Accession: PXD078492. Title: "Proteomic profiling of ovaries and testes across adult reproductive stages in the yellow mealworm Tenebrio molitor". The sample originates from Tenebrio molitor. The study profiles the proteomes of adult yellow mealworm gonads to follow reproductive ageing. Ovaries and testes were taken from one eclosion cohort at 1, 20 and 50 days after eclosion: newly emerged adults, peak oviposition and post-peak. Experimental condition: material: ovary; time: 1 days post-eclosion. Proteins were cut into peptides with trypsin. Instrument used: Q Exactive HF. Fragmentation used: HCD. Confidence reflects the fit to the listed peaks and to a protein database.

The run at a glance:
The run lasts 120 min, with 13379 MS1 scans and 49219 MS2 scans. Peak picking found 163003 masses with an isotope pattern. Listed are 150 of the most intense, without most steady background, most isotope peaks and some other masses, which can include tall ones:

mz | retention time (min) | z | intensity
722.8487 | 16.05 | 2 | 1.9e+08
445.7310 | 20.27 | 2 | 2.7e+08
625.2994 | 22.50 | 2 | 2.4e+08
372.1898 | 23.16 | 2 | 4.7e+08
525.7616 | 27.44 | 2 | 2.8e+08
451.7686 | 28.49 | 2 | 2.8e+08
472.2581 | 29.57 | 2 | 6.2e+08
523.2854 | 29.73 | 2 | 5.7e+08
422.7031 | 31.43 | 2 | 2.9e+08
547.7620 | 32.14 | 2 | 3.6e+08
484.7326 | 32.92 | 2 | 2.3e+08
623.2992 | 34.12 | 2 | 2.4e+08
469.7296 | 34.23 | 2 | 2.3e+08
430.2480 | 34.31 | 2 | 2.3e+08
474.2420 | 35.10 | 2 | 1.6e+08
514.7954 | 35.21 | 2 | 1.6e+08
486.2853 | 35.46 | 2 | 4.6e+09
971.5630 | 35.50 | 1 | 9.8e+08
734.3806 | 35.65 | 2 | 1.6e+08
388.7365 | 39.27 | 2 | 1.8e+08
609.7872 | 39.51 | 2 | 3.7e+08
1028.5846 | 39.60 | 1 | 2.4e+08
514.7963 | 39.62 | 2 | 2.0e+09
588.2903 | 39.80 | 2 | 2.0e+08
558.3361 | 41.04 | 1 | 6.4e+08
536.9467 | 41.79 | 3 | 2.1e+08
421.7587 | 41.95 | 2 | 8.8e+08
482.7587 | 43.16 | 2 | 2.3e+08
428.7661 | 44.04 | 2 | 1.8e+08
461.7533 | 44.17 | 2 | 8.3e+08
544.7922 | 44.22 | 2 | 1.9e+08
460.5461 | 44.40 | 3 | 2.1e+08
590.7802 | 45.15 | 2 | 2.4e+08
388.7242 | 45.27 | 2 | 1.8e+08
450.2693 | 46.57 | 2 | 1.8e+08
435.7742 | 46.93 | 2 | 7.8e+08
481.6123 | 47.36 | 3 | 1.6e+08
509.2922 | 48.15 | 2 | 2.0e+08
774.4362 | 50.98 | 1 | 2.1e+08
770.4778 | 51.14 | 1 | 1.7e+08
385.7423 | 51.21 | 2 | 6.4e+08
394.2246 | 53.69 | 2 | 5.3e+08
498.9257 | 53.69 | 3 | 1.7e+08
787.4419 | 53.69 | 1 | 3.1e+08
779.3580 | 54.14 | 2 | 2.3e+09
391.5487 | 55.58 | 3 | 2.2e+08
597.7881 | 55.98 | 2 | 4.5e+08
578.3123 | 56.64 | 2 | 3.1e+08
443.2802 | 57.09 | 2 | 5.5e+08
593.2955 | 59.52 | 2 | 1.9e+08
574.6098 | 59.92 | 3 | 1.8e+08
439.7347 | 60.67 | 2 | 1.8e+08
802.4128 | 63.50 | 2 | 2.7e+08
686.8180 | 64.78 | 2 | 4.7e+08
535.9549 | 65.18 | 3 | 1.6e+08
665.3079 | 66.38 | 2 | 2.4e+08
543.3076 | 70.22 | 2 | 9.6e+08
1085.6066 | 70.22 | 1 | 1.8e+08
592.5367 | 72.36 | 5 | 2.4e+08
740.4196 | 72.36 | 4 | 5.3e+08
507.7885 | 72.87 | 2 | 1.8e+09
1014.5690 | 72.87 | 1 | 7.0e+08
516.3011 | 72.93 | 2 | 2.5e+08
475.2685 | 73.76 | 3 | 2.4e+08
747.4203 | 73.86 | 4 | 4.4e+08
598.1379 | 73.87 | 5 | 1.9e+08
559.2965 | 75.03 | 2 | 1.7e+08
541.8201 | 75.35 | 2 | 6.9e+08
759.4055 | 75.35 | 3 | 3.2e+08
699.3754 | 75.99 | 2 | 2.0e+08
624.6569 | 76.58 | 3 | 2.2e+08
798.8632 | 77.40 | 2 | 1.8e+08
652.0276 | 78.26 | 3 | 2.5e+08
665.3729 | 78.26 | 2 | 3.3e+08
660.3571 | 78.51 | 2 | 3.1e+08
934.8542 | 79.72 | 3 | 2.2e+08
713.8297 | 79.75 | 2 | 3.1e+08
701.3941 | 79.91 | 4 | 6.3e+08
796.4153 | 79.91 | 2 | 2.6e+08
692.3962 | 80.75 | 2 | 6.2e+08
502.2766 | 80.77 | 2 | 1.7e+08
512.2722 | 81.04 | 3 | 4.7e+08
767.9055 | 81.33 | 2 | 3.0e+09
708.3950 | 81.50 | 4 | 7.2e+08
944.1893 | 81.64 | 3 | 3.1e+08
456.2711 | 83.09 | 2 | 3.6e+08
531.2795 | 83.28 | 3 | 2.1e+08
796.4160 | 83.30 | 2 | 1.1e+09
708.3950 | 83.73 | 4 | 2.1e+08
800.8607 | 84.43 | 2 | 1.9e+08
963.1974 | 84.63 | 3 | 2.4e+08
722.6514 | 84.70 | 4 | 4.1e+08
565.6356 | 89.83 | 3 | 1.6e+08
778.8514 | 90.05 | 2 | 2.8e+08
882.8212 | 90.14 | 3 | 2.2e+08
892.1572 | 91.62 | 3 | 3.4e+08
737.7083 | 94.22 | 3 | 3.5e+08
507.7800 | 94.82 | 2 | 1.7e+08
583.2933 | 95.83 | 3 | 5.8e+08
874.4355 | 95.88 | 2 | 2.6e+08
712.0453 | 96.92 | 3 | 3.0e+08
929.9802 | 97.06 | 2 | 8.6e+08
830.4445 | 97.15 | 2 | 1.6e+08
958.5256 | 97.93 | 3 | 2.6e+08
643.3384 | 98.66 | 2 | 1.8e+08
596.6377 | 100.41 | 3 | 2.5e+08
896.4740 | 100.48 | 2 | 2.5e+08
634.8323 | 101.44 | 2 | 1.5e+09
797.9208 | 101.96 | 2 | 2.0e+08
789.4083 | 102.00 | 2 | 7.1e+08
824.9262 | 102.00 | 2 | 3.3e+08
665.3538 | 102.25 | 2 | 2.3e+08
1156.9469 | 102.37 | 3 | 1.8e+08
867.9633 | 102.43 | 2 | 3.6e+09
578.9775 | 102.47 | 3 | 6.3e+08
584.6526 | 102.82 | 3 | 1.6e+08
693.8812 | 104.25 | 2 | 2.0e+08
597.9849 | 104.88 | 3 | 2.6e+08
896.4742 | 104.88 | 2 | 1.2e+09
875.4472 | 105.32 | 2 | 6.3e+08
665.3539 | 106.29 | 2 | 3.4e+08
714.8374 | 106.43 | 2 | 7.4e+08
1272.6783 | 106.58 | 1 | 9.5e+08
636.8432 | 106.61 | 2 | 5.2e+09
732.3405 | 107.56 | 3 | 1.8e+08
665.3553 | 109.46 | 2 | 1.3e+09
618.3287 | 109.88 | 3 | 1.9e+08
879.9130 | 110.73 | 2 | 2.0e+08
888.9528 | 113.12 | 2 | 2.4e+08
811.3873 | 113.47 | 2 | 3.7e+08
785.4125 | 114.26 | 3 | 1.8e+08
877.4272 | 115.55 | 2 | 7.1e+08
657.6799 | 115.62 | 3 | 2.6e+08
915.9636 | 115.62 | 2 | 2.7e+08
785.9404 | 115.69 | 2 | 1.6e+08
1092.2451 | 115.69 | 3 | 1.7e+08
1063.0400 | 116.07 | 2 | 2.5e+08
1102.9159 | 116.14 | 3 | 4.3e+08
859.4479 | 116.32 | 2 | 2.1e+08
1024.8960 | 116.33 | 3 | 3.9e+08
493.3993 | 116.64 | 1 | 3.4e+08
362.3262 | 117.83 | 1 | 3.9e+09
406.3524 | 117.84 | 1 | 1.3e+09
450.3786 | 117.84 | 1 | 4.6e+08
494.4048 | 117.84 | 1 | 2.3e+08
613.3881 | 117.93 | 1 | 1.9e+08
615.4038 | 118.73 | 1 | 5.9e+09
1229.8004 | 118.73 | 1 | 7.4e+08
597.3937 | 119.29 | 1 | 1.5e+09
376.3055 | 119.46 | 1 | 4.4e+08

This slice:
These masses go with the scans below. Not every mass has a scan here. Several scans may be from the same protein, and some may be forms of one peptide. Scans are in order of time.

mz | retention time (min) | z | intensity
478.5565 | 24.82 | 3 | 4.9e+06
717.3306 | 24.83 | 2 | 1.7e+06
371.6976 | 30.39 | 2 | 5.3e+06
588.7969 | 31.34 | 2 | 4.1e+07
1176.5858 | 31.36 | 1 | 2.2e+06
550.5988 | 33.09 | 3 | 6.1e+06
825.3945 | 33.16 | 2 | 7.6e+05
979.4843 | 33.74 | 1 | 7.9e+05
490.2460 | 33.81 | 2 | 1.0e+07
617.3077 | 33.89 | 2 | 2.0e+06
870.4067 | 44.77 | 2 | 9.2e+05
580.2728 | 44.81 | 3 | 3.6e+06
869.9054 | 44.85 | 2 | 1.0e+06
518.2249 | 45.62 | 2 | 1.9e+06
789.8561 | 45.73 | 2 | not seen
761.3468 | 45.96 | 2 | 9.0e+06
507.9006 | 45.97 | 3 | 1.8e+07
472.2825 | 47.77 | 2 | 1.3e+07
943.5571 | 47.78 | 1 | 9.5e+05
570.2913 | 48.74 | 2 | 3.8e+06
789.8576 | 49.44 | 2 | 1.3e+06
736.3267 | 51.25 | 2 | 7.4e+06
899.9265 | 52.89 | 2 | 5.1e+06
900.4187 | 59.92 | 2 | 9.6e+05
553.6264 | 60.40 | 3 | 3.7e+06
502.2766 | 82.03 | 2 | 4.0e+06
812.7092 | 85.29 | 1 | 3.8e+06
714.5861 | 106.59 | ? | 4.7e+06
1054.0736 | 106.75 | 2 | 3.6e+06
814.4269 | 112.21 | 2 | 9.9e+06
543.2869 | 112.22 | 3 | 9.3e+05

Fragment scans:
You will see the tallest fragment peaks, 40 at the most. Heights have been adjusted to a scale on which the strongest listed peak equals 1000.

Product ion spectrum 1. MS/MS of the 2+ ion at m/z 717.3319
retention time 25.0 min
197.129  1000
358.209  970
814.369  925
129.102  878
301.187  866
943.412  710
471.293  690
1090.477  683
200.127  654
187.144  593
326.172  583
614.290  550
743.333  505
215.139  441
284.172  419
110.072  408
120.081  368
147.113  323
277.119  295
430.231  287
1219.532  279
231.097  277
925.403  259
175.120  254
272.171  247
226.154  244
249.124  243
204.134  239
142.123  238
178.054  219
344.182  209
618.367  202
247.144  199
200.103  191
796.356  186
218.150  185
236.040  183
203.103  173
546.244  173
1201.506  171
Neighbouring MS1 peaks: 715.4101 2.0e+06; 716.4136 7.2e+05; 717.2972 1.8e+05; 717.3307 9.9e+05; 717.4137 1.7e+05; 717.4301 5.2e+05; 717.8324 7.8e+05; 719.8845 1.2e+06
Peptide call: LTEFEAESNEHK
How sure: near certain
From: Homeobox domain-containing protein (GEV33_009455, A0A8J6LAR0)
Explained peaks: 110.072 -> imm(H), 120.081 -> imm(F), 129.102 -> y1-H2O, 147.113 -> y1, 187.144 -> a2, 197.129 -> b2-H2O, 203.103 -> internal TE-CO, 215.139 -> b2, 231.097 -> internal TE, 249.124 -> internal EF-CO, 277.119 -> internal EF, 284.172 -> y2, 326.172 -> b3-H2O, 344.182 -> b3, 614.290 -> y5, 743.333 -> y6, 796.356 -> y7-H2O, 814.369 -> y7, 925.403 -> y8-H2O, 943.412 -> y8, 1090.477 -> y9, 1201.506 -> y10-H2O, 1219.532 -> y10

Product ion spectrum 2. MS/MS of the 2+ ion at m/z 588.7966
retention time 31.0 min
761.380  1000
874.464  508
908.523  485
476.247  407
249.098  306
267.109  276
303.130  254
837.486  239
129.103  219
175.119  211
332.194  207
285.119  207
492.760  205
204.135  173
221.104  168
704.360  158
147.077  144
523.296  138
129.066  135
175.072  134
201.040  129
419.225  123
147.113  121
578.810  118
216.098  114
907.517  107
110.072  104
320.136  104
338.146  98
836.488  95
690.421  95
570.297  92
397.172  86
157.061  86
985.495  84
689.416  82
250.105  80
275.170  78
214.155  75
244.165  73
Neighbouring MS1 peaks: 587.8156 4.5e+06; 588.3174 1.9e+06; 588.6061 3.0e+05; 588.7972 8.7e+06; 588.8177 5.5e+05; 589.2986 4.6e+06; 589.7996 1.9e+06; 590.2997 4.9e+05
Peptide call: SSQLGDLGSGAGK
How sure: near certain
From: ATP synthase F1 subunit epsilon (GEV33_005520, A0A8J6HNN0)
Explained peaks: 129.066 -> internal GA, 129.103 -> y1-H2O, 147.077 -> a2, 147.113 -> y1, 157.061 -> b2-H2O, 175.072 -> b2, 204.135 -> y2, 216.098 -> internal SQ, 275.170 -> y3, 285.119 -> b3-H2O, 303.130 -> b3, 332.194 -> y4, 419.225 -> y5, 476.247 -> y6, 492.760 -> y11-H2O 2+, 704.360 -> y8, 761.380 -> y9, 874.464 -> y10, 985.495 -> y11-NH3
Apparently also in the isolation window: EHAFC(cam)ILKR [z=2] - 175.119 -> y1, 267.109 -> b2, 338.146 -> b3, 689.416 -> y5, 836.488 -> y6, 907.517 -> y7

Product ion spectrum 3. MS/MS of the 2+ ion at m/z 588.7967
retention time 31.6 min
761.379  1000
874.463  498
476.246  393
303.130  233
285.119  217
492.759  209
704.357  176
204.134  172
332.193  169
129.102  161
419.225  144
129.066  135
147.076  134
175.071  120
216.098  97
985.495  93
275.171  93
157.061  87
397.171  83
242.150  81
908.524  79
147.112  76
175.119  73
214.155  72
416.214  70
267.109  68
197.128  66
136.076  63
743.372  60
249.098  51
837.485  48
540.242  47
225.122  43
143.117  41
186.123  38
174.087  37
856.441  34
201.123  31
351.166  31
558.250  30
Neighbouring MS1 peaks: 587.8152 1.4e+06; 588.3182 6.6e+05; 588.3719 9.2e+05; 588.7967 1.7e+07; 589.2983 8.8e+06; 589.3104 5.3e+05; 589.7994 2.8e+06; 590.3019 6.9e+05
Same precursor as scan 2. Recurring here: that scan's y2, y3, y4, y5, y6, y8, y9 and y10.
Peptide call: SSQLGDLGSGAGK
How sure: near certain
From: ATP synthase F1 subunit epsilon (GEV33_005520, A0A8J6HNN0)
Explained peaks: 129.066 -> internal GA, 129.102 -> y1-H2O, 147.076 -> a2, 147.112 -> y1, 157.061 -> b2-H2O, 175.071 -> b2, 186.123 -> y2-H2O, 204.134 -> y2, 214.155 -> internal QL-CO, 216.098 -> internal SQ, 242.150 -> internal QL, 275.171 -> y3, 285.119 -> b3-H2O, 303.130 -> b3, 332.193 -> y4, 416.214 -> b4, 419.225 -> y5, 476.246 -> y6, 492.759 -> y11-H2O 2+, 704.357 -> y8, 743.372 -> y9-H2O, 761.379 -> y9, 874.463 -> y10, 985.495 -> y11-NH3

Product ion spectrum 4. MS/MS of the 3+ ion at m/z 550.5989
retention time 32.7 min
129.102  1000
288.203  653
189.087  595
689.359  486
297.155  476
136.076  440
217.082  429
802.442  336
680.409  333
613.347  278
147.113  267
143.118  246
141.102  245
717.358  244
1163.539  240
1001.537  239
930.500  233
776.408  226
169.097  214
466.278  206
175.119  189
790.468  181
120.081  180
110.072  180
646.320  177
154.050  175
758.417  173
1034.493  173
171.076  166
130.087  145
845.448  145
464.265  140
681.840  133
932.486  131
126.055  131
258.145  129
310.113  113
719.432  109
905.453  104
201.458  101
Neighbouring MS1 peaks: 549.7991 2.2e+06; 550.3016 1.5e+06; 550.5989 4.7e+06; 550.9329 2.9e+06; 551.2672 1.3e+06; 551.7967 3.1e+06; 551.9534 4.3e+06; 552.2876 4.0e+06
Peptide call: SEAAKEEEYFYRK
How sure: near certain
From: ATP synthase F1 subunit epsilon (GEV33_005520, A0A8J6HNN0)
Explained peaks: 120.081 -> imm(F), 129.102 -> y1-H2O, 130.087 -> y1-NH3, 136.076 -> imm(Y), 147.113 -> y1, 189.087 -> a2, 217.082 -> b2, 466.278 -> y3, 613.347 -> y4, 646.320 -> y9 2+, 681.840 -> y10 2+, 717.358 -> y11 2+, 776.408 -> y5, 905.453 -> y6, 1034.493 -> y7, 1163.539 -> y8

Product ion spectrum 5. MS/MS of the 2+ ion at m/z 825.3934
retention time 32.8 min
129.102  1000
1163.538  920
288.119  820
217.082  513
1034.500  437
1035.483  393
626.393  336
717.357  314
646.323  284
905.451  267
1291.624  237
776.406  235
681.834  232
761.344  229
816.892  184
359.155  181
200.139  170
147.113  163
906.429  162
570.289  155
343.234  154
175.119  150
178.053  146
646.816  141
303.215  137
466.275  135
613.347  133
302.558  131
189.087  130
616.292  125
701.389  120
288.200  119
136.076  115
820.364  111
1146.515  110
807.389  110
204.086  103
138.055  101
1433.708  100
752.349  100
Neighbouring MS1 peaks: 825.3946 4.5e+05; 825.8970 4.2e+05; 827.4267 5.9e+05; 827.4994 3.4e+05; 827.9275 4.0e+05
Same neutral mass as scan 4, at another charge and at about the same time. Shared peaks include that scan's y4, y5, y6, y7, y8, y9 2+, y10 2+ and y11 2+.
Peptide call: SEAAKEEEYFYRK
How sure: near certain
From: ATP synthase F1 subunit epsilon (GEV33_005520, A0A8J6HNN0)
Explained peaks: 129.102 -> y1-H2O, 136.076 -> imm(Y), 147.113 -> y1, 189.087 -> a2, 200.139 -> internal AK, 217.082 -> b2, 288.119 -> b3, 303.215 -> y2, 359.155 -> b4, 466.275 -> y3, 613.347 -> y4, 616.292 -> b6, 646.323 -> y9 2+, 681.834 -> y10 2+, 717.357 -> y11 2+, 752.349 -> b12 2+, 776.406 -> y5, 816.892 -> precursor-NH3 2+, 905.451 -> y6, 1034.500 -> y7, 1146.515 -> y8-NH3, 1163.538 -> y8, 1291.624 -> y9, 1433.708 -> y11

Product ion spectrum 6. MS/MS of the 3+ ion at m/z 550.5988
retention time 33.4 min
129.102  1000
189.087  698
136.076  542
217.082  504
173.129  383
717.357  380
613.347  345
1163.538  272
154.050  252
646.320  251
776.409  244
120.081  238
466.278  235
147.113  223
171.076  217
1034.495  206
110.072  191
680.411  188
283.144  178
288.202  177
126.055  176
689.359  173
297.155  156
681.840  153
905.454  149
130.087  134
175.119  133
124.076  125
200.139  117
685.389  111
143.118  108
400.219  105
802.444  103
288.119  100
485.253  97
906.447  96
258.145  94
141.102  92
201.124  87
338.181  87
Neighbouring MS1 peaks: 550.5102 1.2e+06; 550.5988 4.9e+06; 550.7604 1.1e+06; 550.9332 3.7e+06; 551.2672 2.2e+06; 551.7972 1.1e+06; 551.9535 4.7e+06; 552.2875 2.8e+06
Same precursor as scan 4. Recurring here: scan 4's y4, y5, y6, y7, y8, y9 2+, y10 2+ and y11 2+.
Peptide call: SEAAKEEEYFYRK
How sure: near certain
From: ATP synthase F1 subunit epsilon (GEV33_005520, A0A8J6HNN0)
Explained peaks: 120.081 -> imm(F), 129.102 -> y1-H2O, 130.087 -> y1-NH3, 136.076 -> imm(Y), 147.113 -> y1, 189.087 -> a2, 200.139 -> internal AK, 217.082 -> b2, 258.145 -> internal KE, 288.119 -> b3, 400.219 -> internal EAAK, 466.278 -> y3, 613.347 -> y4, 646.320 -> y9 2+, 681.840 -> y10 2+, 717.357 -> y11 2+, 776.409 -> y5, 905.454 -> y6, 1034.495 -> y7, 1163.538 -> y8

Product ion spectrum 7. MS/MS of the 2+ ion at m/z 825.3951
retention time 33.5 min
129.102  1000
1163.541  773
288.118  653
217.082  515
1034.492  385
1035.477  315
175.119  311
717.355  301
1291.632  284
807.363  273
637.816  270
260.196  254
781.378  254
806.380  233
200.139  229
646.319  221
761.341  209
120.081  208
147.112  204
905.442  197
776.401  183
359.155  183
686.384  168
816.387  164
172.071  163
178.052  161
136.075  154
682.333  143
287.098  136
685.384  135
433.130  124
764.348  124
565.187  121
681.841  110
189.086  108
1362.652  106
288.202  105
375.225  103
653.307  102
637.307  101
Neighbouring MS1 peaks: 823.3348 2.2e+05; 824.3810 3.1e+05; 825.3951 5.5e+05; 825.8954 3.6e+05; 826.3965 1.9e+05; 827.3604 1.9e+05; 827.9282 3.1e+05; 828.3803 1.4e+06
Same neutral mass as scan 4, at another charge. Recurring here: scan 4's y1, y5, y6, y7, y8, y9 2+, y10 2+ and y11 2+.
Peptide call: SEAAKEEEYFYRK
How sure: near certain
From: ATP synthase F1 subunit epsilon (GEV33_005520, A0A8J6HNN0)
Explained peaks: 120.081 -> imm(F), 129.102 -> y1-H2O, 136.075 -> imm(Y), 147.112 -> y1, 189.086 -> a2, 200.139 -> internal AK, 217.082 -> b2, 288.118 -> b3, 359.155 -> b4, 637.307 -> y9-H2O 2+, 646.319 -> y9 2+, 681.841 -> y10 2+, 717.355 -> y11 2+, 776.401 -> y5, 816.387 -> precursor-H2O 2+, 905.442 -> y6, 1034.492 -> y7, 1163.541 -> y8, 1291.632 -> y9, 1362.652 -> y10

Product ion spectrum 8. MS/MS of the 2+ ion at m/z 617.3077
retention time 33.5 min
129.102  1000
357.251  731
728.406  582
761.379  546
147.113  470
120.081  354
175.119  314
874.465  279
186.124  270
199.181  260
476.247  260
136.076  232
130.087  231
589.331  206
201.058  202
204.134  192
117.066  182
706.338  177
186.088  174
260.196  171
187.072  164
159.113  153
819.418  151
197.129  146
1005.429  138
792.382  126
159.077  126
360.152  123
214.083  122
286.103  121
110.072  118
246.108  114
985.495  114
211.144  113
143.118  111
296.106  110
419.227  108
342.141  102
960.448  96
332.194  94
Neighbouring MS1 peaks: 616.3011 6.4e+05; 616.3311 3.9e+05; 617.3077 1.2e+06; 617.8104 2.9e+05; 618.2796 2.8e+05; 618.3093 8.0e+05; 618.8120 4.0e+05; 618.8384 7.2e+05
Against scan 3, the neutral mass is about 57.02 Da heavier. The peaks in common include that scan's y1, y2, y4, y5, y6, y9 and y10. Moved by the same mass: scan 3's b3 to 360.152.
Peptide call: (cam)-SSQLGDLGSGAGK
How sure: likely
From: ATP synthase F1 subunit epsilon (GEV33_005520, A0A8J6HNN0), if the peptide is right
Explained peaks: 117.066 -> a1, 129.102 -> y1-H2O, 130.087 -> y1-NH3, 147.113 -> y1, 186.088 -> internal GAG, 186.124 -> y2-H2O, 204.134 -> y2, 214.083 -> b2-H2O, 332.194 -> y4, 342.141 -> b3-H2O, 360.152 -> b3, 419.227 -> y5, 476.247 -> y6, 589.331 -> y7, 761.379 -> y9, 874.465 -> y10, 985.495 -> y11-NH3

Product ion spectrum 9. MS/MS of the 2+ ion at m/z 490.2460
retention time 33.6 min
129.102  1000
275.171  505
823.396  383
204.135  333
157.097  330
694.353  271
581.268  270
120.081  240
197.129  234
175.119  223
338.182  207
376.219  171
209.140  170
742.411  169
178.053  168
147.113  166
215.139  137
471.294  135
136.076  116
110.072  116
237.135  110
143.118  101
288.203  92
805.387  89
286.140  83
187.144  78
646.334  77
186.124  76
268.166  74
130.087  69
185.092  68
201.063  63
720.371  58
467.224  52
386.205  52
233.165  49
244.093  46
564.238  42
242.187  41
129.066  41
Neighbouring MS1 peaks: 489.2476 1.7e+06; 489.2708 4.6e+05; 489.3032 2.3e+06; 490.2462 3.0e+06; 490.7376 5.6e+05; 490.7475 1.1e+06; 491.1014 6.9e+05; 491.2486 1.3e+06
Peptide call: GVEINEYR
How sure: near certain
From: Homeobox domain-containing protein (GEV33_009455, A0A8J6LAR0)
Explained peaks: 129.102 -> a2, 136.076 -> imm(Y), 157.097 -> b2, 175.119 -> y1, 244.093 -> internal NE, 286.140 -> b3, 338.182 -> y2, 467.224 -> y3, 564.238 -> y4-NH3, 581.268 -> y4, 694.353 -> y5, 823.396 -> y6

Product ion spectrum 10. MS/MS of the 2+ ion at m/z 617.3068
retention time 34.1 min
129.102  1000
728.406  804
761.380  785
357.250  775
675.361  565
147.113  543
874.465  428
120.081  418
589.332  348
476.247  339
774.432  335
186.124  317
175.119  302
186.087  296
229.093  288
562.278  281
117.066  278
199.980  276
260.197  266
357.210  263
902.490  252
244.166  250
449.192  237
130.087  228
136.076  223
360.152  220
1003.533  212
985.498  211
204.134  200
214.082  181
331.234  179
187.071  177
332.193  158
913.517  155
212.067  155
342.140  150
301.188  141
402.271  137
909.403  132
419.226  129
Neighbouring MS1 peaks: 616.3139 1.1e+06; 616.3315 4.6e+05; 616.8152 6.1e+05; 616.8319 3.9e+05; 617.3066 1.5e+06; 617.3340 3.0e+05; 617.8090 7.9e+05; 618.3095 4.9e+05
Against scan 3, the neutral mass is about 57.02 Da heavier. The peaks in common include scan 3's y1, y2, y4, y5, y6, y9 and y10. Shifted by that mass: that scan's b3 to 360.152.
Peptide call: (cam)-SSQLGDLGSGAGK
How sure: likely
From: ATP synthase F1 subunit epsilon (GEV33_005520, A0A8J6HNN0), if the peptide is right
Explained peaks: 117.066 -> a1, 129.102 -> y1-H2O, 130.087 -> y1-NH3, 147.113 -> y1, 186.087 -> internal GAG, 186.124 -> y2-H2O, 204.134 -> y2, 214.082 -> b2-H2O, 332.193 -> y4, 342.140 -> b3-H2O, 360.152 -> b3, 419.226 -> y5, 476.247 -> y6, 589.332 -> y7, 761.380 -> y9, 874.465 -> y10, 985.498 -> y11-NH3

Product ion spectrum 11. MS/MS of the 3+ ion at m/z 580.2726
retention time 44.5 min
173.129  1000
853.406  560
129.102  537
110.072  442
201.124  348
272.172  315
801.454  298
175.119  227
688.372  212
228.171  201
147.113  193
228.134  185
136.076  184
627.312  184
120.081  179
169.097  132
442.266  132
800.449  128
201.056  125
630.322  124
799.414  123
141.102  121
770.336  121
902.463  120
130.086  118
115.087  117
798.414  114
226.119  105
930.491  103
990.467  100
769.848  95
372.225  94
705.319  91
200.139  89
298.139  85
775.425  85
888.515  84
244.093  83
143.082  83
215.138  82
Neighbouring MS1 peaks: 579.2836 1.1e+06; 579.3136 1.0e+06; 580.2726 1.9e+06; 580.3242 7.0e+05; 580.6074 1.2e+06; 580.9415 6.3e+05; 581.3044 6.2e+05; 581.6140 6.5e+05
Peptide call: SLEYNAAHPEPEEPR
How sure: near certain
From: Uncharacterized protein (GEV33_007892, A0A8J6LCP1)
Explained peaks: 110.072 -> imm(H), 115.087 -> internal AA-CO, 136.076 -> imm(Y), 143.082 -> internal AA, 173.129 -> a2, 175.119 -> y1, 201.124 -> b2, 272.172 -> y2, 627.312 -> y5, 769.848 -> y13 2+, 853.406 -> y7, 990.467 -> y8

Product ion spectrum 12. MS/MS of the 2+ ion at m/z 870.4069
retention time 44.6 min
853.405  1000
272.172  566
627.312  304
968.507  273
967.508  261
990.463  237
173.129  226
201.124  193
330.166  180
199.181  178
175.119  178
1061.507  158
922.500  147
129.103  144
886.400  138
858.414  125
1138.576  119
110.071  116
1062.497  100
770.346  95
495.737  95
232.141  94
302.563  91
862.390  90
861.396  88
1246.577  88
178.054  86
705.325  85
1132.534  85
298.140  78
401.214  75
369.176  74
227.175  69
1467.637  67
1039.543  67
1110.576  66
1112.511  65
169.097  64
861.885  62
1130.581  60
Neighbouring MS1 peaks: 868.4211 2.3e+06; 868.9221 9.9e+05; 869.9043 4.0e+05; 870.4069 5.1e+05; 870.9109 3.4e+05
Peptide call: SLEYNAAHPEPEEPR isolated at M+1
How sure: near certain
From: Uncharacterized protein (GEV33_007892, A0A8J6LCP1)
Explained peaks: 110.071 -> imm(H), 173.129 -> a2, 175.119 -> y1, 201.124 -> b2, 272.172 -> y2, 330.166 -> b3, 401.214 -> y3, 495.737 -> y8 2+, 627.312 -> y5, 705.325 -> y12 2+, 853.405 -> y7, 858.414 -> a8, 861.396 -> precursor-NH3 2+, 886.400 -> b8, 990.463 -> y8, 1061.507 -> y9, 1112.511 -> b10, 1132.534 -> y10, 1246.577 -> y11, 1467.637 -> b13

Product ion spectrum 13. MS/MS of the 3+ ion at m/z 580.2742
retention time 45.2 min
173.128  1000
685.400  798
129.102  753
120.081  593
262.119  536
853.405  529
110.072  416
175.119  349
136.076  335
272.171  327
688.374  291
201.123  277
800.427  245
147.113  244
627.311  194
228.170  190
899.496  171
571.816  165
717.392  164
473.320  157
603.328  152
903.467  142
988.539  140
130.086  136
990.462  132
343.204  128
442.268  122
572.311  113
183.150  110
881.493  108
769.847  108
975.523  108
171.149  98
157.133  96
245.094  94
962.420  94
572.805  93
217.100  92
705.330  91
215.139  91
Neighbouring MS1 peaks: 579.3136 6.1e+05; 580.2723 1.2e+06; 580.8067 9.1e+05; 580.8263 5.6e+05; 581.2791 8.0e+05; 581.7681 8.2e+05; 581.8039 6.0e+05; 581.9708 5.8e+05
Same precursor as scan 11. The peaks in common include scan 11's b2, y1, y2, y5, y7, y8 and y13 2+.
Peptide call: SLEYNAAHPEPEEPR
How sure: near certain
From: Uncharacterized protein (GEV33_007892, A0A8J6LCP1)
Explained peaks: 110.072 -> imm(H), 136.076 -> imm(Y), 173.128 -> a2, 175.119 -> y1, 201.123 -> b2, 272.171 -> y2, 627.311 -> y5, 705.330 -> y12 2+, 769.847 -> y13 2+, 853.405 -> y7, 990.462 -> y8

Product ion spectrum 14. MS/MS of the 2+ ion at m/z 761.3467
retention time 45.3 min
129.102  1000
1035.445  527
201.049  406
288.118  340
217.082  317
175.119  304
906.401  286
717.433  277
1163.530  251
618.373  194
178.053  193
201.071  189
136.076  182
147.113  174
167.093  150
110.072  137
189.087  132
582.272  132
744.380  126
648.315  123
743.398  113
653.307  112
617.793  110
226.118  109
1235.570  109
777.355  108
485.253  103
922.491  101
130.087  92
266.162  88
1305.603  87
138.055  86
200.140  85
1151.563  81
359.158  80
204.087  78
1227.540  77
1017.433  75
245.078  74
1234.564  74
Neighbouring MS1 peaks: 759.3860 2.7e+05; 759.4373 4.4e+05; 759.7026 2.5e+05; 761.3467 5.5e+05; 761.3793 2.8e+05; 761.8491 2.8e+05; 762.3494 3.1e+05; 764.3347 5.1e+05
Relative to scan 5, this peptide measures about 128.09 Da lighter. Recurring here: scan 5's b2, b3 and b4. Moved by the same mass: scan 5's y2 to 175.119 (y1 here), y4 to 485.253 (y3 here), y5 to 648.315 (y4 here), y6 to 777.355 (y5 here), y7 to 906.401 (y6 here).
Peptide call: SEAAKEEEYFYR
How sure: near certain
From: ATP synthase F1 subunit epsilon (GEV33_005520, A0A8J6HNN0)
Explained peaks: 136.076 -> imm(Y), 175.119 -> y1, 189.087 -> a2, 200.140 -> internal AK, 217.082 -> b2, 288.118 -> b3, 359.158 -> b4, 485.253 -> y3, 582.272 -> y8 2+, 617.793 -> y9 2+, 648.315 -> y4, 653.307 -> y10 2+, 777.355 -> y5, 906.401 -> y6, 1017.433 -> y7-H2O, 1035.445 -> y7, 1163.530 -> y8, 1234.564 -> y9, 1235.570 -> y9 isotope, 1305.603 -> y10

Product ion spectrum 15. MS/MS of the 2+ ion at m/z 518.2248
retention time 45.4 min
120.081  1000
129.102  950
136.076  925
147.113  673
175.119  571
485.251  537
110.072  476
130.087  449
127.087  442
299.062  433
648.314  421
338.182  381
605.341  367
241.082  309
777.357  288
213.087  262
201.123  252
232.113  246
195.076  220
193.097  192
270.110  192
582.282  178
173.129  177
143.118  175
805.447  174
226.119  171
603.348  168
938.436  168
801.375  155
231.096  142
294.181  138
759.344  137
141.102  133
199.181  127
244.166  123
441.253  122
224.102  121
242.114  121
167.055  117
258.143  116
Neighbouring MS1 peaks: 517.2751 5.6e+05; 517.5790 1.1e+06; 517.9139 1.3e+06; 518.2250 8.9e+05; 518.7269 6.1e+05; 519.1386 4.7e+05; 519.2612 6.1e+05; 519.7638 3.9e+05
Against scan 14, this peptide measures about 486.24 Da lighter. The peaks in common include scan 14's y1, y3, y4 and y5.
Peptide call: EEEYFYR
How sure: near certain
From: ATP synthase F1 subunit epsilon (GEV33_005520, A0A8J6HNN0)
Explained peaks: 120.081 -> imm(F), 136.076 -> imm(Y), 175.119 -> y1, 231.096 -> a2, 241.082 -> b2-H2O, 338.182 -> y2, 485.251 -> y3, 648.314 -> y4, 759.344 -> y5-H2O, 777.357 -> y5

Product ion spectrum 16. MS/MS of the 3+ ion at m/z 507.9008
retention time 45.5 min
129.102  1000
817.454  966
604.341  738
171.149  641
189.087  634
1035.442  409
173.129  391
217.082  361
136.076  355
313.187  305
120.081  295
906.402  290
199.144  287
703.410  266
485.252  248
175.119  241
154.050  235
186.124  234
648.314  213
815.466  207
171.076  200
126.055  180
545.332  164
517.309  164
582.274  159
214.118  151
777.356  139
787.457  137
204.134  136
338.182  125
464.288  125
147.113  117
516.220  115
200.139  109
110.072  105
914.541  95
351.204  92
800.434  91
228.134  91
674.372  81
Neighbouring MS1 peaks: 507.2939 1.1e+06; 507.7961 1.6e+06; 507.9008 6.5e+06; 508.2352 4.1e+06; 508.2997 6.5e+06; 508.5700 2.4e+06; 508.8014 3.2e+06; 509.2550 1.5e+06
Same neutral mass as scan 14, at another charge and at about the same time. The peaks in common include scan 14's b2, y1, y3, y4, y5, y6, y7 and y8 2+.
Peptide call: SEAAKEEEYFYR
How sure: near certain
From: ATP synthase F1 subunit epsilon (GEV33_005520, A0A8J6HNN0)
Explained peaks: 120.081 -> imm(F), 136.076 -> imm(Y), 175.119 -> y1, 189.087 -> a2, 217.082 -> b2, 338.182 -> y2, 485.252 -> y3, 582.274 -> y8 2+, 648.314 -> y4, 777.356 -> y5, 906.402 -> y6, 1035.442 -> y7
Apparently also in the isolation window: VVNVSSLAAR [z=2] - 199.144 -> b2, 313.187 -> b3, 517.309 -> y5, 604.341 -> y6, 703.410 -> y7, 817.454 -> y8

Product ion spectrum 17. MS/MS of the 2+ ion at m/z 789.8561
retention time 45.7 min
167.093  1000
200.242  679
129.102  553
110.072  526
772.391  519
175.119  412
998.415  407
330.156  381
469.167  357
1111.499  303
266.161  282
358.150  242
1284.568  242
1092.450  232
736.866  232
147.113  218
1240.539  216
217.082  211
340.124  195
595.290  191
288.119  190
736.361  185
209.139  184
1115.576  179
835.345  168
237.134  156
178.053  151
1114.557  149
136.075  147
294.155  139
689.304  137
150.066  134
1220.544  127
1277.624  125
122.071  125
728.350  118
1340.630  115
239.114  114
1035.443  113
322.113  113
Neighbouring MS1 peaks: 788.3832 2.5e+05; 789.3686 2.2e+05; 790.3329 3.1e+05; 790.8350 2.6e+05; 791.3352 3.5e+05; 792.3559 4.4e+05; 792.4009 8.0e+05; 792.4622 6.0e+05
Peptide call: SEAAKE(cam)EEYFYR
How sure: long shot
Close rivals: SEAAKEEE(cam)YFYR, long shot; SEAAKEE(cam)EYFYR, long shot; SEAAK(cam)EEEYFYR, long shot
Too few site-determining ions to place the modification firmly.
From: ATP synthase F1 subunit epsilon (GEV33_005520, A0A8J6HNN0), if the peptide is right
Explained peaks, assuming the first: 136.075 -> imm(Y), 175.119 -> y1, 217.082 -> b2, 288.119 -> b3, 1092.450 -> y7, 1220.544 -> y8

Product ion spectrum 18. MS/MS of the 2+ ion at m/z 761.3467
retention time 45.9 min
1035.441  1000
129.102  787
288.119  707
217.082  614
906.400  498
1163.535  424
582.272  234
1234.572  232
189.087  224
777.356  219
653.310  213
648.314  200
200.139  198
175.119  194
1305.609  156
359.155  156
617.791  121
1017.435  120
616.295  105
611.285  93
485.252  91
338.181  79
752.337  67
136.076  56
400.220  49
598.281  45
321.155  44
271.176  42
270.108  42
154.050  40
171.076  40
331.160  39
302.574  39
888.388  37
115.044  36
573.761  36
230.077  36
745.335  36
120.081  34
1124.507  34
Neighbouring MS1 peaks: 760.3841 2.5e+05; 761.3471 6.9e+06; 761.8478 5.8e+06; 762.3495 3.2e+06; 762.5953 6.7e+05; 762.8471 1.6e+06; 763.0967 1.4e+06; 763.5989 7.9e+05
The same precursor as scan 14. Shared peaks include scan 14's y6, y7, y8, y8 2+, y9, y9 2+, y10 and y10 2+.
Peptide call: SEAAKEEEYFYR
How sure: near certain
From: ATP synthase F1 subunit epsilon (GEV33_005520, A0A8J6HNN0)
Explained peaks: 120.081 -> imm(F), 136.076 -> imm(Y), 175.119 -> y1, 189.087 -> a2, 200.139 -> internal AK, 217.082 -> b2, 270.108 -> b3-H2O, 271.176 -> internal AAK, 288.119 -> b3, 321.155 -> y2-NH3, 331.160 -> a4, 338.181 -> y2, 359.155 -> b4, 400.220 -> internal EAAK, 485.252 -> y3, 573.761 -> y8-NH3 2+, 582.272 -> y8 2+, 598.281 -> b6-H2O, 616.295 -> b6, 617.791 -> y9 2+, 648.314 -> y4, 653.310 -> y10 2+, 745.335 -> b7, 752.337 -> precursor-H2O 2+, 777.356 -> y5, 888.388 -> y6-H2O, 906.400 -> y6, 1017.435 -> y7-H2O, 1035.441 -> y7, 1163.535 -> y8, 1234.572 -> y9, 1305.609 -> y10

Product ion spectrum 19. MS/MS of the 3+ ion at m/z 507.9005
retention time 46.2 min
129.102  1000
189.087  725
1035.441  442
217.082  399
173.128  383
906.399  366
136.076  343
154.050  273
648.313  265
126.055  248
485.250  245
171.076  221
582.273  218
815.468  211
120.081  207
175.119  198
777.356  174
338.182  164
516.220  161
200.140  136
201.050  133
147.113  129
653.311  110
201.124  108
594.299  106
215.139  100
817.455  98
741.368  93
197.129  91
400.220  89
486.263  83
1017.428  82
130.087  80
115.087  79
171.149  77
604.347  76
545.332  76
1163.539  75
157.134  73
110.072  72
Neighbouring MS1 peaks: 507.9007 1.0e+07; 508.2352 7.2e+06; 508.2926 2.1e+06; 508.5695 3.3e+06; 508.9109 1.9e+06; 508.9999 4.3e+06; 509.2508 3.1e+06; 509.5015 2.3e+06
Same neutral mass as scan 14, at another charge. Recurring here: that scan's y3, y4, y5, y6, y7, y8, y8 2+ and y10 2+.
Peptide call: SEAAKEEEYFYR
How sure: near certain
From: ATP synthase F1 subunit epsilon (GEV33_005520, A0A8J6HNN0)
Explained peaks: 120.081 -> imm(F), 136.076 -> imm(Y), 175.119 -> y1, 189.087 -> a2, 200.140 -> internal AK, 217.082 -> b2, 338.182 -> y2, 400.220 -> internal EAAK, 485.250 -> y3, 582.273 -> y8 2+, 648.313 -> y4, 653.311 -> y10 2+, 777.356 -> y5, 906.399 -> y6, 1017.428 -> y7-H2O, 1035.441 -> y7, 1163.539 -> y8

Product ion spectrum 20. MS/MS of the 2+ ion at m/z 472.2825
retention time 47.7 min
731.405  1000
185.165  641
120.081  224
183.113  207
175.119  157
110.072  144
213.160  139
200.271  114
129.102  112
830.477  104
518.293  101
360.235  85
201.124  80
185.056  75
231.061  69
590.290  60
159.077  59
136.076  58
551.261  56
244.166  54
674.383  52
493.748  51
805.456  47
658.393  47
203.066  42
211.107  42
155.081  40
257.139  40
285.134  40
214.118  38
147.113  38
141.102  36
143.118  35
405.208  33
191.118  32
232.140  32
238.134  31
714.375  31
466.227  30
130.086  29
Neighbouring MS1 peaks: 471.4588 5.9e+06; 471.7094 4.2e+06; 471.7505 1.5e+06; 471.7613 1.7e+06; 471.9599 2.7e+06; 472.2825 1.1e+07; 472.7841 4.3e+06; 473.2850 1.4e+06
Peptide call: LVGGVLTER
How sure: near certain
From: Homeobox domain-containing protein (GEV33_009455, A0A8J6LAR0)
Explained peaks: 175.119 -> y1, 185.165 -> a2, 213.160 -> b2, 214.118 -> internal VGG, 405.208 -> y3, 518.293 -> y4, 674.383 -> y6, 714.375 -> y7-NH3, 731.405 -> y7, 830.477 -> y8

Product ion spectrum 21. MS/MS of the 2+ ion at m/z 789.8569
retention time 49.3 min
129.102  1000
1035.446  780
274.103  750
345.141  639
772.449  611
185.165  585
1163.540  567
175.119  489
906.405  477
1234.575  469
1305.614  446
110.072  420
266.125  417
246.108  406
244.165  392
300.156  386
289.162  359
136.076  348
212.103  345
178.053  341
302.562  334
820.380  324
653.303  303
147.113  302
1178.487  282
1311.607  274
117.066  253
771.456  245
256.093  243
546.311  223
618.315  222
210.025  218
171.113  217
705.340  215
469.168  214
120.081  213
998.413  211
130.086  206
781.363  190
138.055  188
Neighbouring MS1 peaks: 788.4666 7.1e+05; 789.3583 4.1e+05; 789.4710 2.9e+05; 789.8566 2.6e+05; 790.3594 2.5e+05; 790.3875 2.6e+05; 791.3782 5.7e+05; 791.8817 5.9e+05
Peptide call: (cam)-SEAAKEEEYFYR
How sure: toss-up
Close rivals: SE(cam)AAKEEEYFYR, long shot
Too few site-determining ions to place the modification firmly.
From: ATP synthase F1 subunit epsilon (GEV33_005520, A0A8J6HNN0), if the peptide is right
Explained peaks, assuming the first: 117.066 -> a1, 120.081 -> imm(F), 136.076 -> imm(Y), 175.119 -> y1, 246.108 -> a2, 256.093 -> b2-H2O, 274.103 -> b2, 345.141 -> b3, 653.303 -> y10 2+, 906.405 -> y6, 1035.446 -> y7, 1163.540 -> y8, 1234.575 -> y9, 1305.614 -> y10

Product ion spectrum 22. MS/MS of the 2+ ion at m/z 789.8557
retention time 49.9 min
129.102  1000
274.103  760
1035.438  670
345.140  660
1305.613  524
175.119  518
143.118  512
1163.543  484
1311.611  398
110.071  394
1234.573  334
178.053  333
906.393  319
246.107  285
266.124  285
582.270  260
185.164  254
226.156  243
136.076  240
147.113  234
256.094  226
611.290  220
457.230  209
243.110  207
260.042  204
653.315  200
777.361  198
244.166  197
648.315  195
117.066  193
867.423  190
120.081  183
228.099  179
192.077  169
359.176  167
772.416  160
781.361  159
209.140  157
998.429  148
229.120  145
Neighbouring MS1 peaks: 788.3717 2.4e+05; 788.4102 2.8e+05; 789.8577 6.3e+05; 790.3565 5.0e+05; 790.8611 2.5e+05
Relative to scan 16, the neutral mass is about 57.02 Da heavier. Shared peaks include that scan's y1, y4, y5, y6, y7 and y8 2+. Shifted by that mass: that scan's b2 to 274.103.
Peptide call: (cam)-SEAAKEEEYFYR
How sure: toss-up
Close rivals: SE(cam)AAKEEEYFYR, long shot
Too few site-determining ions to place the modification firmly.
From: ATP synthase F1 subunit epsilon (GEV33_005520, A0A8J6HNN0), if the peptide is right
Explained peaks, assuming the first: 117.066 -> a1, 120.081 -> imm(F), 136.076 -> imm(Y), 175.119 -> y1, 246.107 -> a2, 256.094 -> b2-H2O, 274.103 -> b2, 345.140 -> b3, 582.270 -> y8 2+, 648.315 -> y4, 653.315 -> y10 2+, 777.361 -> y5, 906.393 -> y6, 1035.438 -> y7, 1163.543 -> y8, 1234.573 -> y9, 1305.613 -> y10

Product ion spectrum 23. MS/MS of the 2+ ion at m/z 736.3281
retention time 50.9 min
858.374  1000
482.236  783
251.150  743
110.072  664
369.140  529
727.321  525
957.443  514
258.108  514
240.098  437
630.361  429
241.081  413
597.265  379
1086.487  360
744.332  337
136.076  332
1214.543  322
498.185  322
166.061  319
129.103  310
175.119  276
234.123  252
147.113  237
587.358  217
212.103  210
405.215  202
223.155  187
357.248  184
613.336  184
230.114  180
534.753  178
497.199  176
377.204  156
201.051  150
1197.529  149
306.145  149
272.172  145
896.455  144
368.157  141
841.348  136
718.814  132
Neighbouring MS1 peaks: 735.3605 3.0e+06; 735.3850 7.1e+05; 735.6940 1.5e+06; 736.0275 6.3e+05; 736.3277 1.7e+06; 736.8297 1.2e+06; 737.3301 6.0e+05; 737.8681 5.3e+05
Peptide call: QEQEVNFDGSYR
How sure: near certain
From: Uncharacterized protein (GEV33_007892, A0A8J6LCP1)
Explained peaks: 136.076 -> imm(Y), 175.119 -> y1, 230.114 -> a2, 240.098 -> b2-H2O, 241.081 -> b2-NH3, 258.108 -> b2, 368.157 -> b3-H2O, 369.140 -> b3-NH3, 482.236 -> y4, 497.199 -> b4-H2O, 498.185 -> b4-NH3, 597.265 -> y5, 727.321 -> precursor-H2O 2+, 744.332 -> y6, 841.348 -> y7-NH3, 858.374 -> y7, 957.443 -> y8, 1086.487 -> y9, 1214.543 -> y10

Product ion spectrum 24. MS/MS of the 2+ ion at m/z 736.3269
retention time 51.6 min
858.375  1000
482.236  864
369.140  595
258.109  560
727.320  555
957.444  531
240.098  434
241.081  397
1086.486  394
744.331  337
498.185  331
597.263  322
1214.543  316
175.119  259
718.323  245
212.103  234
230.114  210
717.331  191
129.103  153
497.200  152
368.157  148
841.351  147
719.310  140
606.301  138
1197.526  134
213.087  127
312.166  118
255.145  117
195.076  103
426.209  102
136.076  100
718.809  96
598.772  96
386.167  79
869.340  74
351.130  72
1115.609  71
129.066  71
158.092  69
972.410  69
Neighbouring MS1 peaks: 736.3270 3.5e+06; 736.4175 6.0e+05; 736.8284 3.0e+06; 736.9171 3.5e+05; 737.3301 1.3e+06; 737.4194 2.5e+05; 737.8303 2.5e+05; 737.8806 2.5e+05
The same precursor as scan 23. The peaks in common include scan 23's y1, y4, y5, y6, y7, y8, y9 and y10.
Peptide call: QEQEVNFDGSYR
How sure: near certain
From: Uncharacterized protein (GEV33_007892, A0A8J6LCP1)
Explained peaks: 136.076 -> imm(Y), 158.092 -> y1-NH3, 175.119 -> y1, 230.114 -> a2, 240.098 -> b2-H2O, 241.081 -> b2-NH3, 258.109 -> b2, 368.157 -> b3-H2O, 369.140 -> b3-NH3, 386.167 -> b3, 482.236 -> y4, 497.200 -> b4-H2O, 498.185 -> b4-NH3, 597.263 -> y5, 598.772 -> y10-H2O 2+, 727.320 -> precursor-H2O 2+, 744.331 -> y6, 841.351 -> y7-NH3, 858.375 -> y7, 957.444 -> y8, 972.410 -> b8-H2O, 1086.486 -> y9, 1197.526 -> y10-NH3, 1214.543 -> y10

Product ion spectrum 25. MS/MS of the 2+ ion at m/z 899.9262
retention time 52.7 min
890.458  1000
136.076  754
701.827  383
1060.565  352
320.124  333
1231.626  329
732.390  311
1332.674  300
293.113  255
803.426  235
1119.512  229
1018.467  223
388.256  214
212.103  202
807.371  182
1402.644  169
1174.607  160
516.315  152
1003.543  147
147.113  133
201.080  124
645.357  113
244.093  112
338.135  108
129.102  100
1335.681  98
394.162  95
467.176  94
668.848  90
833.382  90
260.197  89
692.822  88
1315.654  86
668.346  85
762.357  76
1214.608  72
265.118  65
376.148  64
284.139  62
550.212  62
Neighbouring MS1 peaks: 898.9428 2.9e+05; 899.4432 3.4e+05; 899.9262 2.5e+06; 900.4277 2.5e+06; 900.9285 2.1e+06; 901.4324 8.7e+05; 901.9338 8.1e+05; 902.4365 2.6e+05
Peptide call: SSYETGNGISASEQGALK
How sure: near certain
From: Uncharacterized protein (GEV33_007892, A0A8J6LCP1)
Explained peaks: 129.102 -> y1-H2O, 136.076 -> imm(Y), 147.113 -> y1, 260.197 -> y2, 265.118 -> internal YE-CO, 293.113 -> internal YE, 320.124 -> b3-H2O, 338.135 -> b3, 376.148 -> internal YET-H2O, 388.256 -> y4, 394.162 -> internal YET, 467.176 -> b4, 516.315 -> y5, 550.212 -> b5-H2O, 645.357 -> y6, 732.390 -> y7, 803.426 -> y8, 890.458 -> y9, 1003.543 -> y10, 1060.565 -> y11, 1174.607 -> y12, 1214.608 -> y13-NH3, 1231.626 -> y13, 1315.654 -> y14-NH3, 1332.674 -> y14
Apparently also in the isolation window: SVPNPWTGQANSGSQNR [z=2] - 833.382 -> y8, 1018.467 -> y10, 1119.512 -> y11, 1402.644 -> y13

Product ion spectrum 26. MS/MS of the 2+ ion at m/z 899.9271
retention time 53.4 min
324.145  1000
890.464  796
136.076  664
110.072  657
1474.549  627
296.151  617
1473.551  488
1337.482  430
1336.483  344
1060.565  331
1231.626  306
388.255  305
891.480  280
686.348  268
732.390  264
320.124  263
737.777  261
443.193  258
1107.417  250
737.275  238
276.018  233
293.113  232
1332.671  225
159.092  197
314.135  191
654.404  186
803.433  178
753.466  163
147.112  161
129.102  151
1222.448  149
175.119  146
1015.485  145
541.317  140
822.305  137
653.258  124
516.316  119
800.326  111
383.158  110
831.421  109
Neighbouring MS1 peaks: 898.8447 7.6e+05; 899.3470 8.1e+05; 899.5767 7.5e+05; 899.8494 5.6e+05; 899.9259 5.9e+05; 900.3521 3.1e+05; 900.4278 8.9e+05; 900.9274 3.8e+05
The same precursor as scan 25. Recurring here: scan 25's y4, y5, y7, y8, y9, y11, y13 and y14.
Peptide call: SSYETGNGISASEQGALK
How sure: near certain
From: Uncharacterized protein (GEV33_007892, A0A8J6LCP1)
Explained peaks: 129.102 -> y1-H2O, 136.076 -> imm(Y), 147.112 -> y1, 320.124 -> b3-H2O, 388.255 -> y4, 516.316 -> y5, 732.390 -> y7, 803.433 -> y8, 890.464 -> y9, 1060.565 -> y11, 1231.626 -> y13, 1332.671 -> y14

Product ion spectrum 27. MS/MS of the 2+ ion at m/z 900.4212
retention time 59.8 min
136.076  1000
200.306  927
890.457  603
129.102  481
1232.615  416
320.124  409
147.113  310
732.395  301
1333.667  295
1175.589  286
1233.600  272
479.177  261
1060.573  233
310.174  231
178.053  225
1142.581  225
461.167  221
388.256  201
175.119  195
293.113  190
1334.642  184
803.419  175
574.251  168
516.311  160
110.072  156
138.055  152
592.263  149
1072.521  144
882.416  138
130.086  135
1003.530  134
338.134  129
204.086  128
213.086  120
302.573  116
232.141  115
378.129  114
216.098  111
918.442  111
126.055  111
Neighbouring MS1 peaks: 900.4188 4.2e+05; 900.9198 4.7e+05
Compared with scan 26, this peptide measures about 0.99 Da heavier. Recurring here: that scan's y1, y4, y5, y7, y8, y9 and y11. Shifted by that mass: that scan's y13 to 1232.615, y14 to 1333.667.
Peptide call: SSYETGN(deam)GISASEQGALK
How sure: near certain
From: Uncharacterized protein (GEV33_007892, A0A8J6LCP1)
Explained peaks: 129.102 -> y1-H2O, 130.086 -> y1-NH3, 136.076 -> imm(Y), 147.113 -> y1, 293.113 -> internal YE, 320.124 -> b3-H2O, 338.134 -> b3, 388.256 -> y4, 516.311 -> y5, 732.395 -> y7, 803.419 -> y8, 890.457 -> y9, 1003.530 -> y10, 1060.573 -> y11, 1175.589 -> y12, 1232.615 -> y13, 1333.667 -> y14

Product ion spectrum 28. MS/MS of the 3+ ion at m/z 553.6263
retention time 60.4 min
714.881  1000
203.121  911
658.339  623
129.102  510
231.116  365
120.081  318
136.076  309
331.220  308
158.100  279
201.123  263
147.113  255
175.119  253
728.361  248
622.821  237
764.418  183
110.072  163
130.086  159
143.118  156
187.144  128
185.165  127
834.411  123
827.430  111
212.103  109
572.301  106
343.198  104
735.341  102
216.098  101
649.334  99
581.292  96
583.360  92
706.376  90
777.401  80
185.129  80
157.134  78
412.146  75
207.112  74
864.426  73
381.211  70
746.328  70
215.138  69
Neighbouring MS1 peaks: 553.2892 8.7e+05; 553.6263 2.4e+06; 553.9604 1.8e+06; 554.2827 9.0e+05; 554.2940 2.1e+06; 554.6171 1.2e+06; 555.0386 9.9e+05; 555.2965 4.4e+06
Peptide call: MVIATLQNVNEDRR
How sure: near certain
From: Homeobox domain-containing protein (GEV33_009455, A0A8J6LAR0)
Explained peaks: 157.134 -> internal IA-CO, 175.119 -> y1, 185.129 -> internal IA, 187.144 -> internal TL-CO, 203.121 -> a2, 215.138 -> internal TL, 231.116 -> b2, 331.220 -> y2, 343.198 -> internal TLQ, 572.301 -> y9 2+, 622.821 -> y10 2+, 649.334 -> y11-H2O 2+, 658.339 -> y11 2+, 714.881 -> y12 2+, 764.418 -> y13 2+

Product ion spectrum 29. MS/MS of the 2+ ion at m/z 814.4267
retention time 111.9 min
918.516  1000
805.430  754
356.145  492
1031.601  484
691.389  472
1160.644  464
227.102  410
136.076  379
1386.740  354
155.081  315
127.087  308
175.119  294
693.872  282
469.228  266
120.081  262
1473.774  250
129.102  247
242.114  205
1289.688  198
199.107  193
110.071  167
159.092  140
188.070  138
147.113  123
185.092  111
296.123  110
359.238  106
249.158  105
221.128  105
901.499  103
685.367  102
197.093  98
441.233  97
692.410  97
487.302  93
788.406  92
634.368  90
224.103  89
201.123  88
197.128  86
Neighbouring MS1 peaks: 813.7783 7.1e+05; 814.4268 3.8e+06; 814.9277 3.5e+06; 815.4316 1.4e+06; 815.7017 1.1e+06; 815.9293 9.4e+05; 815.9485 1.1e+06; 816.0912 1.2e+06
Peptide call: GPSPEEILNGFQALR
How sure: near certain
From: Homeobox domain-containing protein (GEV33_009455, A0A8J6LAR0)
Explained peaks: 120.081 -> imm(F), 127.087 -> a2, 155.081 -> b2, 175.119 -> y1, 185.092 -> internal PS, 199.107 -> internal PE-CO, 224.103 -> b3-H2O, 227.102 -> internal PE, 242.114 -> b3, 356.145 -> internal PEE, 359.238 -> y3, 469.228 -> internal PEEI, 487.302 -> y4, 634.368 -> y5, 691.389 -> y6, 693.872 -> y12 2+, 788.406 -> y7-NH3, 805.430 -> y7, 918.516 -> y8, 1031.601 -> y9, 1160.644 -> y10, 1289.688 -> y11, 1386.740 -> y12, 1473.774 -> y13

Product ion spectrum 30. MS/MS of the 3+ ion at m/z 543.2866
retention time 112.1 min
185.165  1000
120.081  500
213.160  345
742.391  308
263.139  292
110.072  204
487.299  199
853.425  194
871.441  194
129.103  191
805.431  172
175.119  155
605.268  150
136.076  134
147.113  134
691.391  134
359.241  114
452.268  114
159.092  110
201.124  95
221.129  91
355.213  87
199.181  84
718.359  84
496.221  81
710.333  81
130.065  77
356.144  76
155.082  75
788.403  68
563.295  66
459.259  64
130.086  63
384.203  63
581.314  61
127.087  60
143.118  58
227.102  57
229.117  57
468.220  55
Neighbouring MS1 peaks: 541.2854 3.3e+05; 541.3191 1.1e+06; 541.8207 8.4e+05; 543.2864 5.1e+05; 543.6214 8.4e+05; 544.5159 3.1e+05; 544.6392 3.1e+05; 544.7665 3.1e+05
Same neutral mass as scan 29, in a different charge state and at about the same time. Recurring here: that scan's b2, y1, y3, y4, y6 and y7.
Peptide call: GPSPEEILNGFQALR
How sure: near certain
From: Homeobox domain-containing protein (GEV33_009455, A0A8J6LAR0)
Explained peaks: 120.081 -> imm(F), 127.087 -> a2, 155.082 -> b2, 175.119 -> y1, 356.144 -> internal PEE, 359.241 -> y3, 487.299 -> y4, 691.391 -> y6, 710.333 -> b7, 788.403 -> y7-NH3, 805.431 -> y7

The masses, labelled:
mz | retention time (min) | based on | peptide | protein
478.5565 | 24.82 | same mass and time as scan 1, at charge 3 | LTEFEAESNEHK | Homeobox domain-containing protein (A0A8J6LAR0)
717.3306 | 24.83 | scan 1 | LTEFEAESNEHK | Homeobox domain-containing protein (A0A8J6LAR0)
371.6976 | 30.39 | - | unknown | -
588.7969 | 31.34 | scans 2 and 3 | SSQLGDLGSGAGK | ATP synthase F1 subunit epsilon (A0A8J6HNN0)
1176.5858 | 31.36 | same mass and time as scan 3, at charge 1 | SSQLGDLGSGAGK | ATP synthase F1 subunit epsilon (A0A8J6HNN0)
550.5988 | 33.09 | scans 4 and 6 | SEAAKEEEYFYRK | ATP synthase F1 subunit epsilon (A0A8J6HNN0)
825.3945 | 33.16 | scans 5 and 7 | SEAAKEEEYFYRK | ATP synthase F1 subunit epsilon (A0A8J6HNN0)
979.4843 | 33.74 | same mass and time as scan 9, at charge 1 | GVEINEYR | Homeobox domain-containing protein (A0A8J6LAR0)
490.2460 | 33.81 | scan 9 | GVEINEYR | Homeobox domain-containing protein (A0A8J6LAR0)
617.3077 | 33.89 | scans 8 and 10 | (cam)-SSQLGDLGSGAGK (uncertain) | ATP synthase F1 subunit epsilon (A0A8J6HNN0), if the peptide is right
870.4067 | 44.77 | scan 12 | SLEYNAAHPEPEEPR isolated at M+1 | Uncharacterized protein (A0A8J6LCP1)
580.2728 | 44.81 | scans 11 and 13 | SLEYNAAHPEPEEPR | Uncharacterized protein (A0A8J6LCP1)
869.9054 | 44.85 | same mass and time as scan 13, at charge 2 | SLEYNAAHPEPEEPR | Uncharacterized protein (A0A8J6LCP1)
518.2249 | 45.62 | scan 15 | EEEYFYR | ATP synthase F1 subunit epsilon (A0A8J6HNN0)
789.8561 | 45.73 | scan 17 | SEAAKE(cam)EEYFYR (only a guess) | ATP synthase F1 subunit epsilon (A0A8J6HNN0), if the peptide is right
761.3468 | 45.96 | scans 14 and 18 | SEAAKEEEYFYR | ATP synthase F1 subunit epsilon (A0A8J6HNN0)
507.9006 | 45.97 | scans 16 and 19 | SEAAKEEEYFYR | ATP synthase F1 subunit epsilon (A0A8J6HNN0)
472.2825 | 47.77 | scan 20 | LVGGVLTER | Homeobox domain-containing protein (A0A8J6LAR0)
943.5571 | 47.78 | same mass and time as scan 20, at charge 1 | LVGGVLTER | Homeobox domain-containing protein (A0A8J6LAR0)
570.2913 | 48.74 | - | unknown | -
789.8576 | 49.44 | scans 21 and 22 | (cam)-SEAAKEEEYFYR (uncertain) | ATP synthase F1 subunit epsilon (A0A8J6HNN0), if the peptide is right
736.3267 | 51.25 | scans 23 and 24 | QEQEVNFDGSYR | Uncharacterized protein (A0A8J6LCP1)
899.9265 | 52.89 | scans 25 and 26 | SSYETGNGISASEQGALK | Uncharacterized protein (A0A8J6LCP1)
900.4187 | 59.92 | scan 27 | SSYETGN(deam)GISASEQGALK | Uncharacterized protein (A0A8J6LCP1)
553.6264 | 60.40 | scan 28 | MVIATLQNVNEDRR | Homeobox domain-containing protein (A0A8J6LAR0)
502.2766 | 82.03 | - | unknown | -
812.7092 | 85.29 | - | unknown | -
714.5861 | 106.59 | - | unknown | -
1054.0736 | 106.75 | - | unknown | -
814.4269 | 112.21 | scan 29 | GPSPEEILNGFQALR | Homeobox domain-containing protein (A0A8J6LAR0)
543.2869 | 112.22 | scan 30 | GPSPEEILNGFQALR | Homeobox domain-containing protein (A0A8J6LAR0)

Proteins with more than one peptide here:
- Scans 1, 9, 20, 28, 29 and 30: 5 peptides of Homeobox domain-containing protein (GEV33_009455, A0A8J6LAR0). These scans cover residues 15-29, 39-64, 68-76 and 107-114 of its 1728 residues.
- Scans 2, 3, 4, 5, 6, 7, 14, 15, 16, 18 and 19: 4 peptides of ATP synthase F1 subunit epsilon (GEV33_005520, A0A8J6HNN0). These scans cover residues 2-14 and 32-44 of its 88 residues. Scans 8, 10, 17, 21 and 22 may belong here too.
- Scans 11, 12, 13, 23, 24, 25, 26 and 27: 3 peptides of Uncharacterized protein (GEV33_007892, A0A8J6LCP1). These scans cover residues 30-59 and 119-133 of its 136 residues.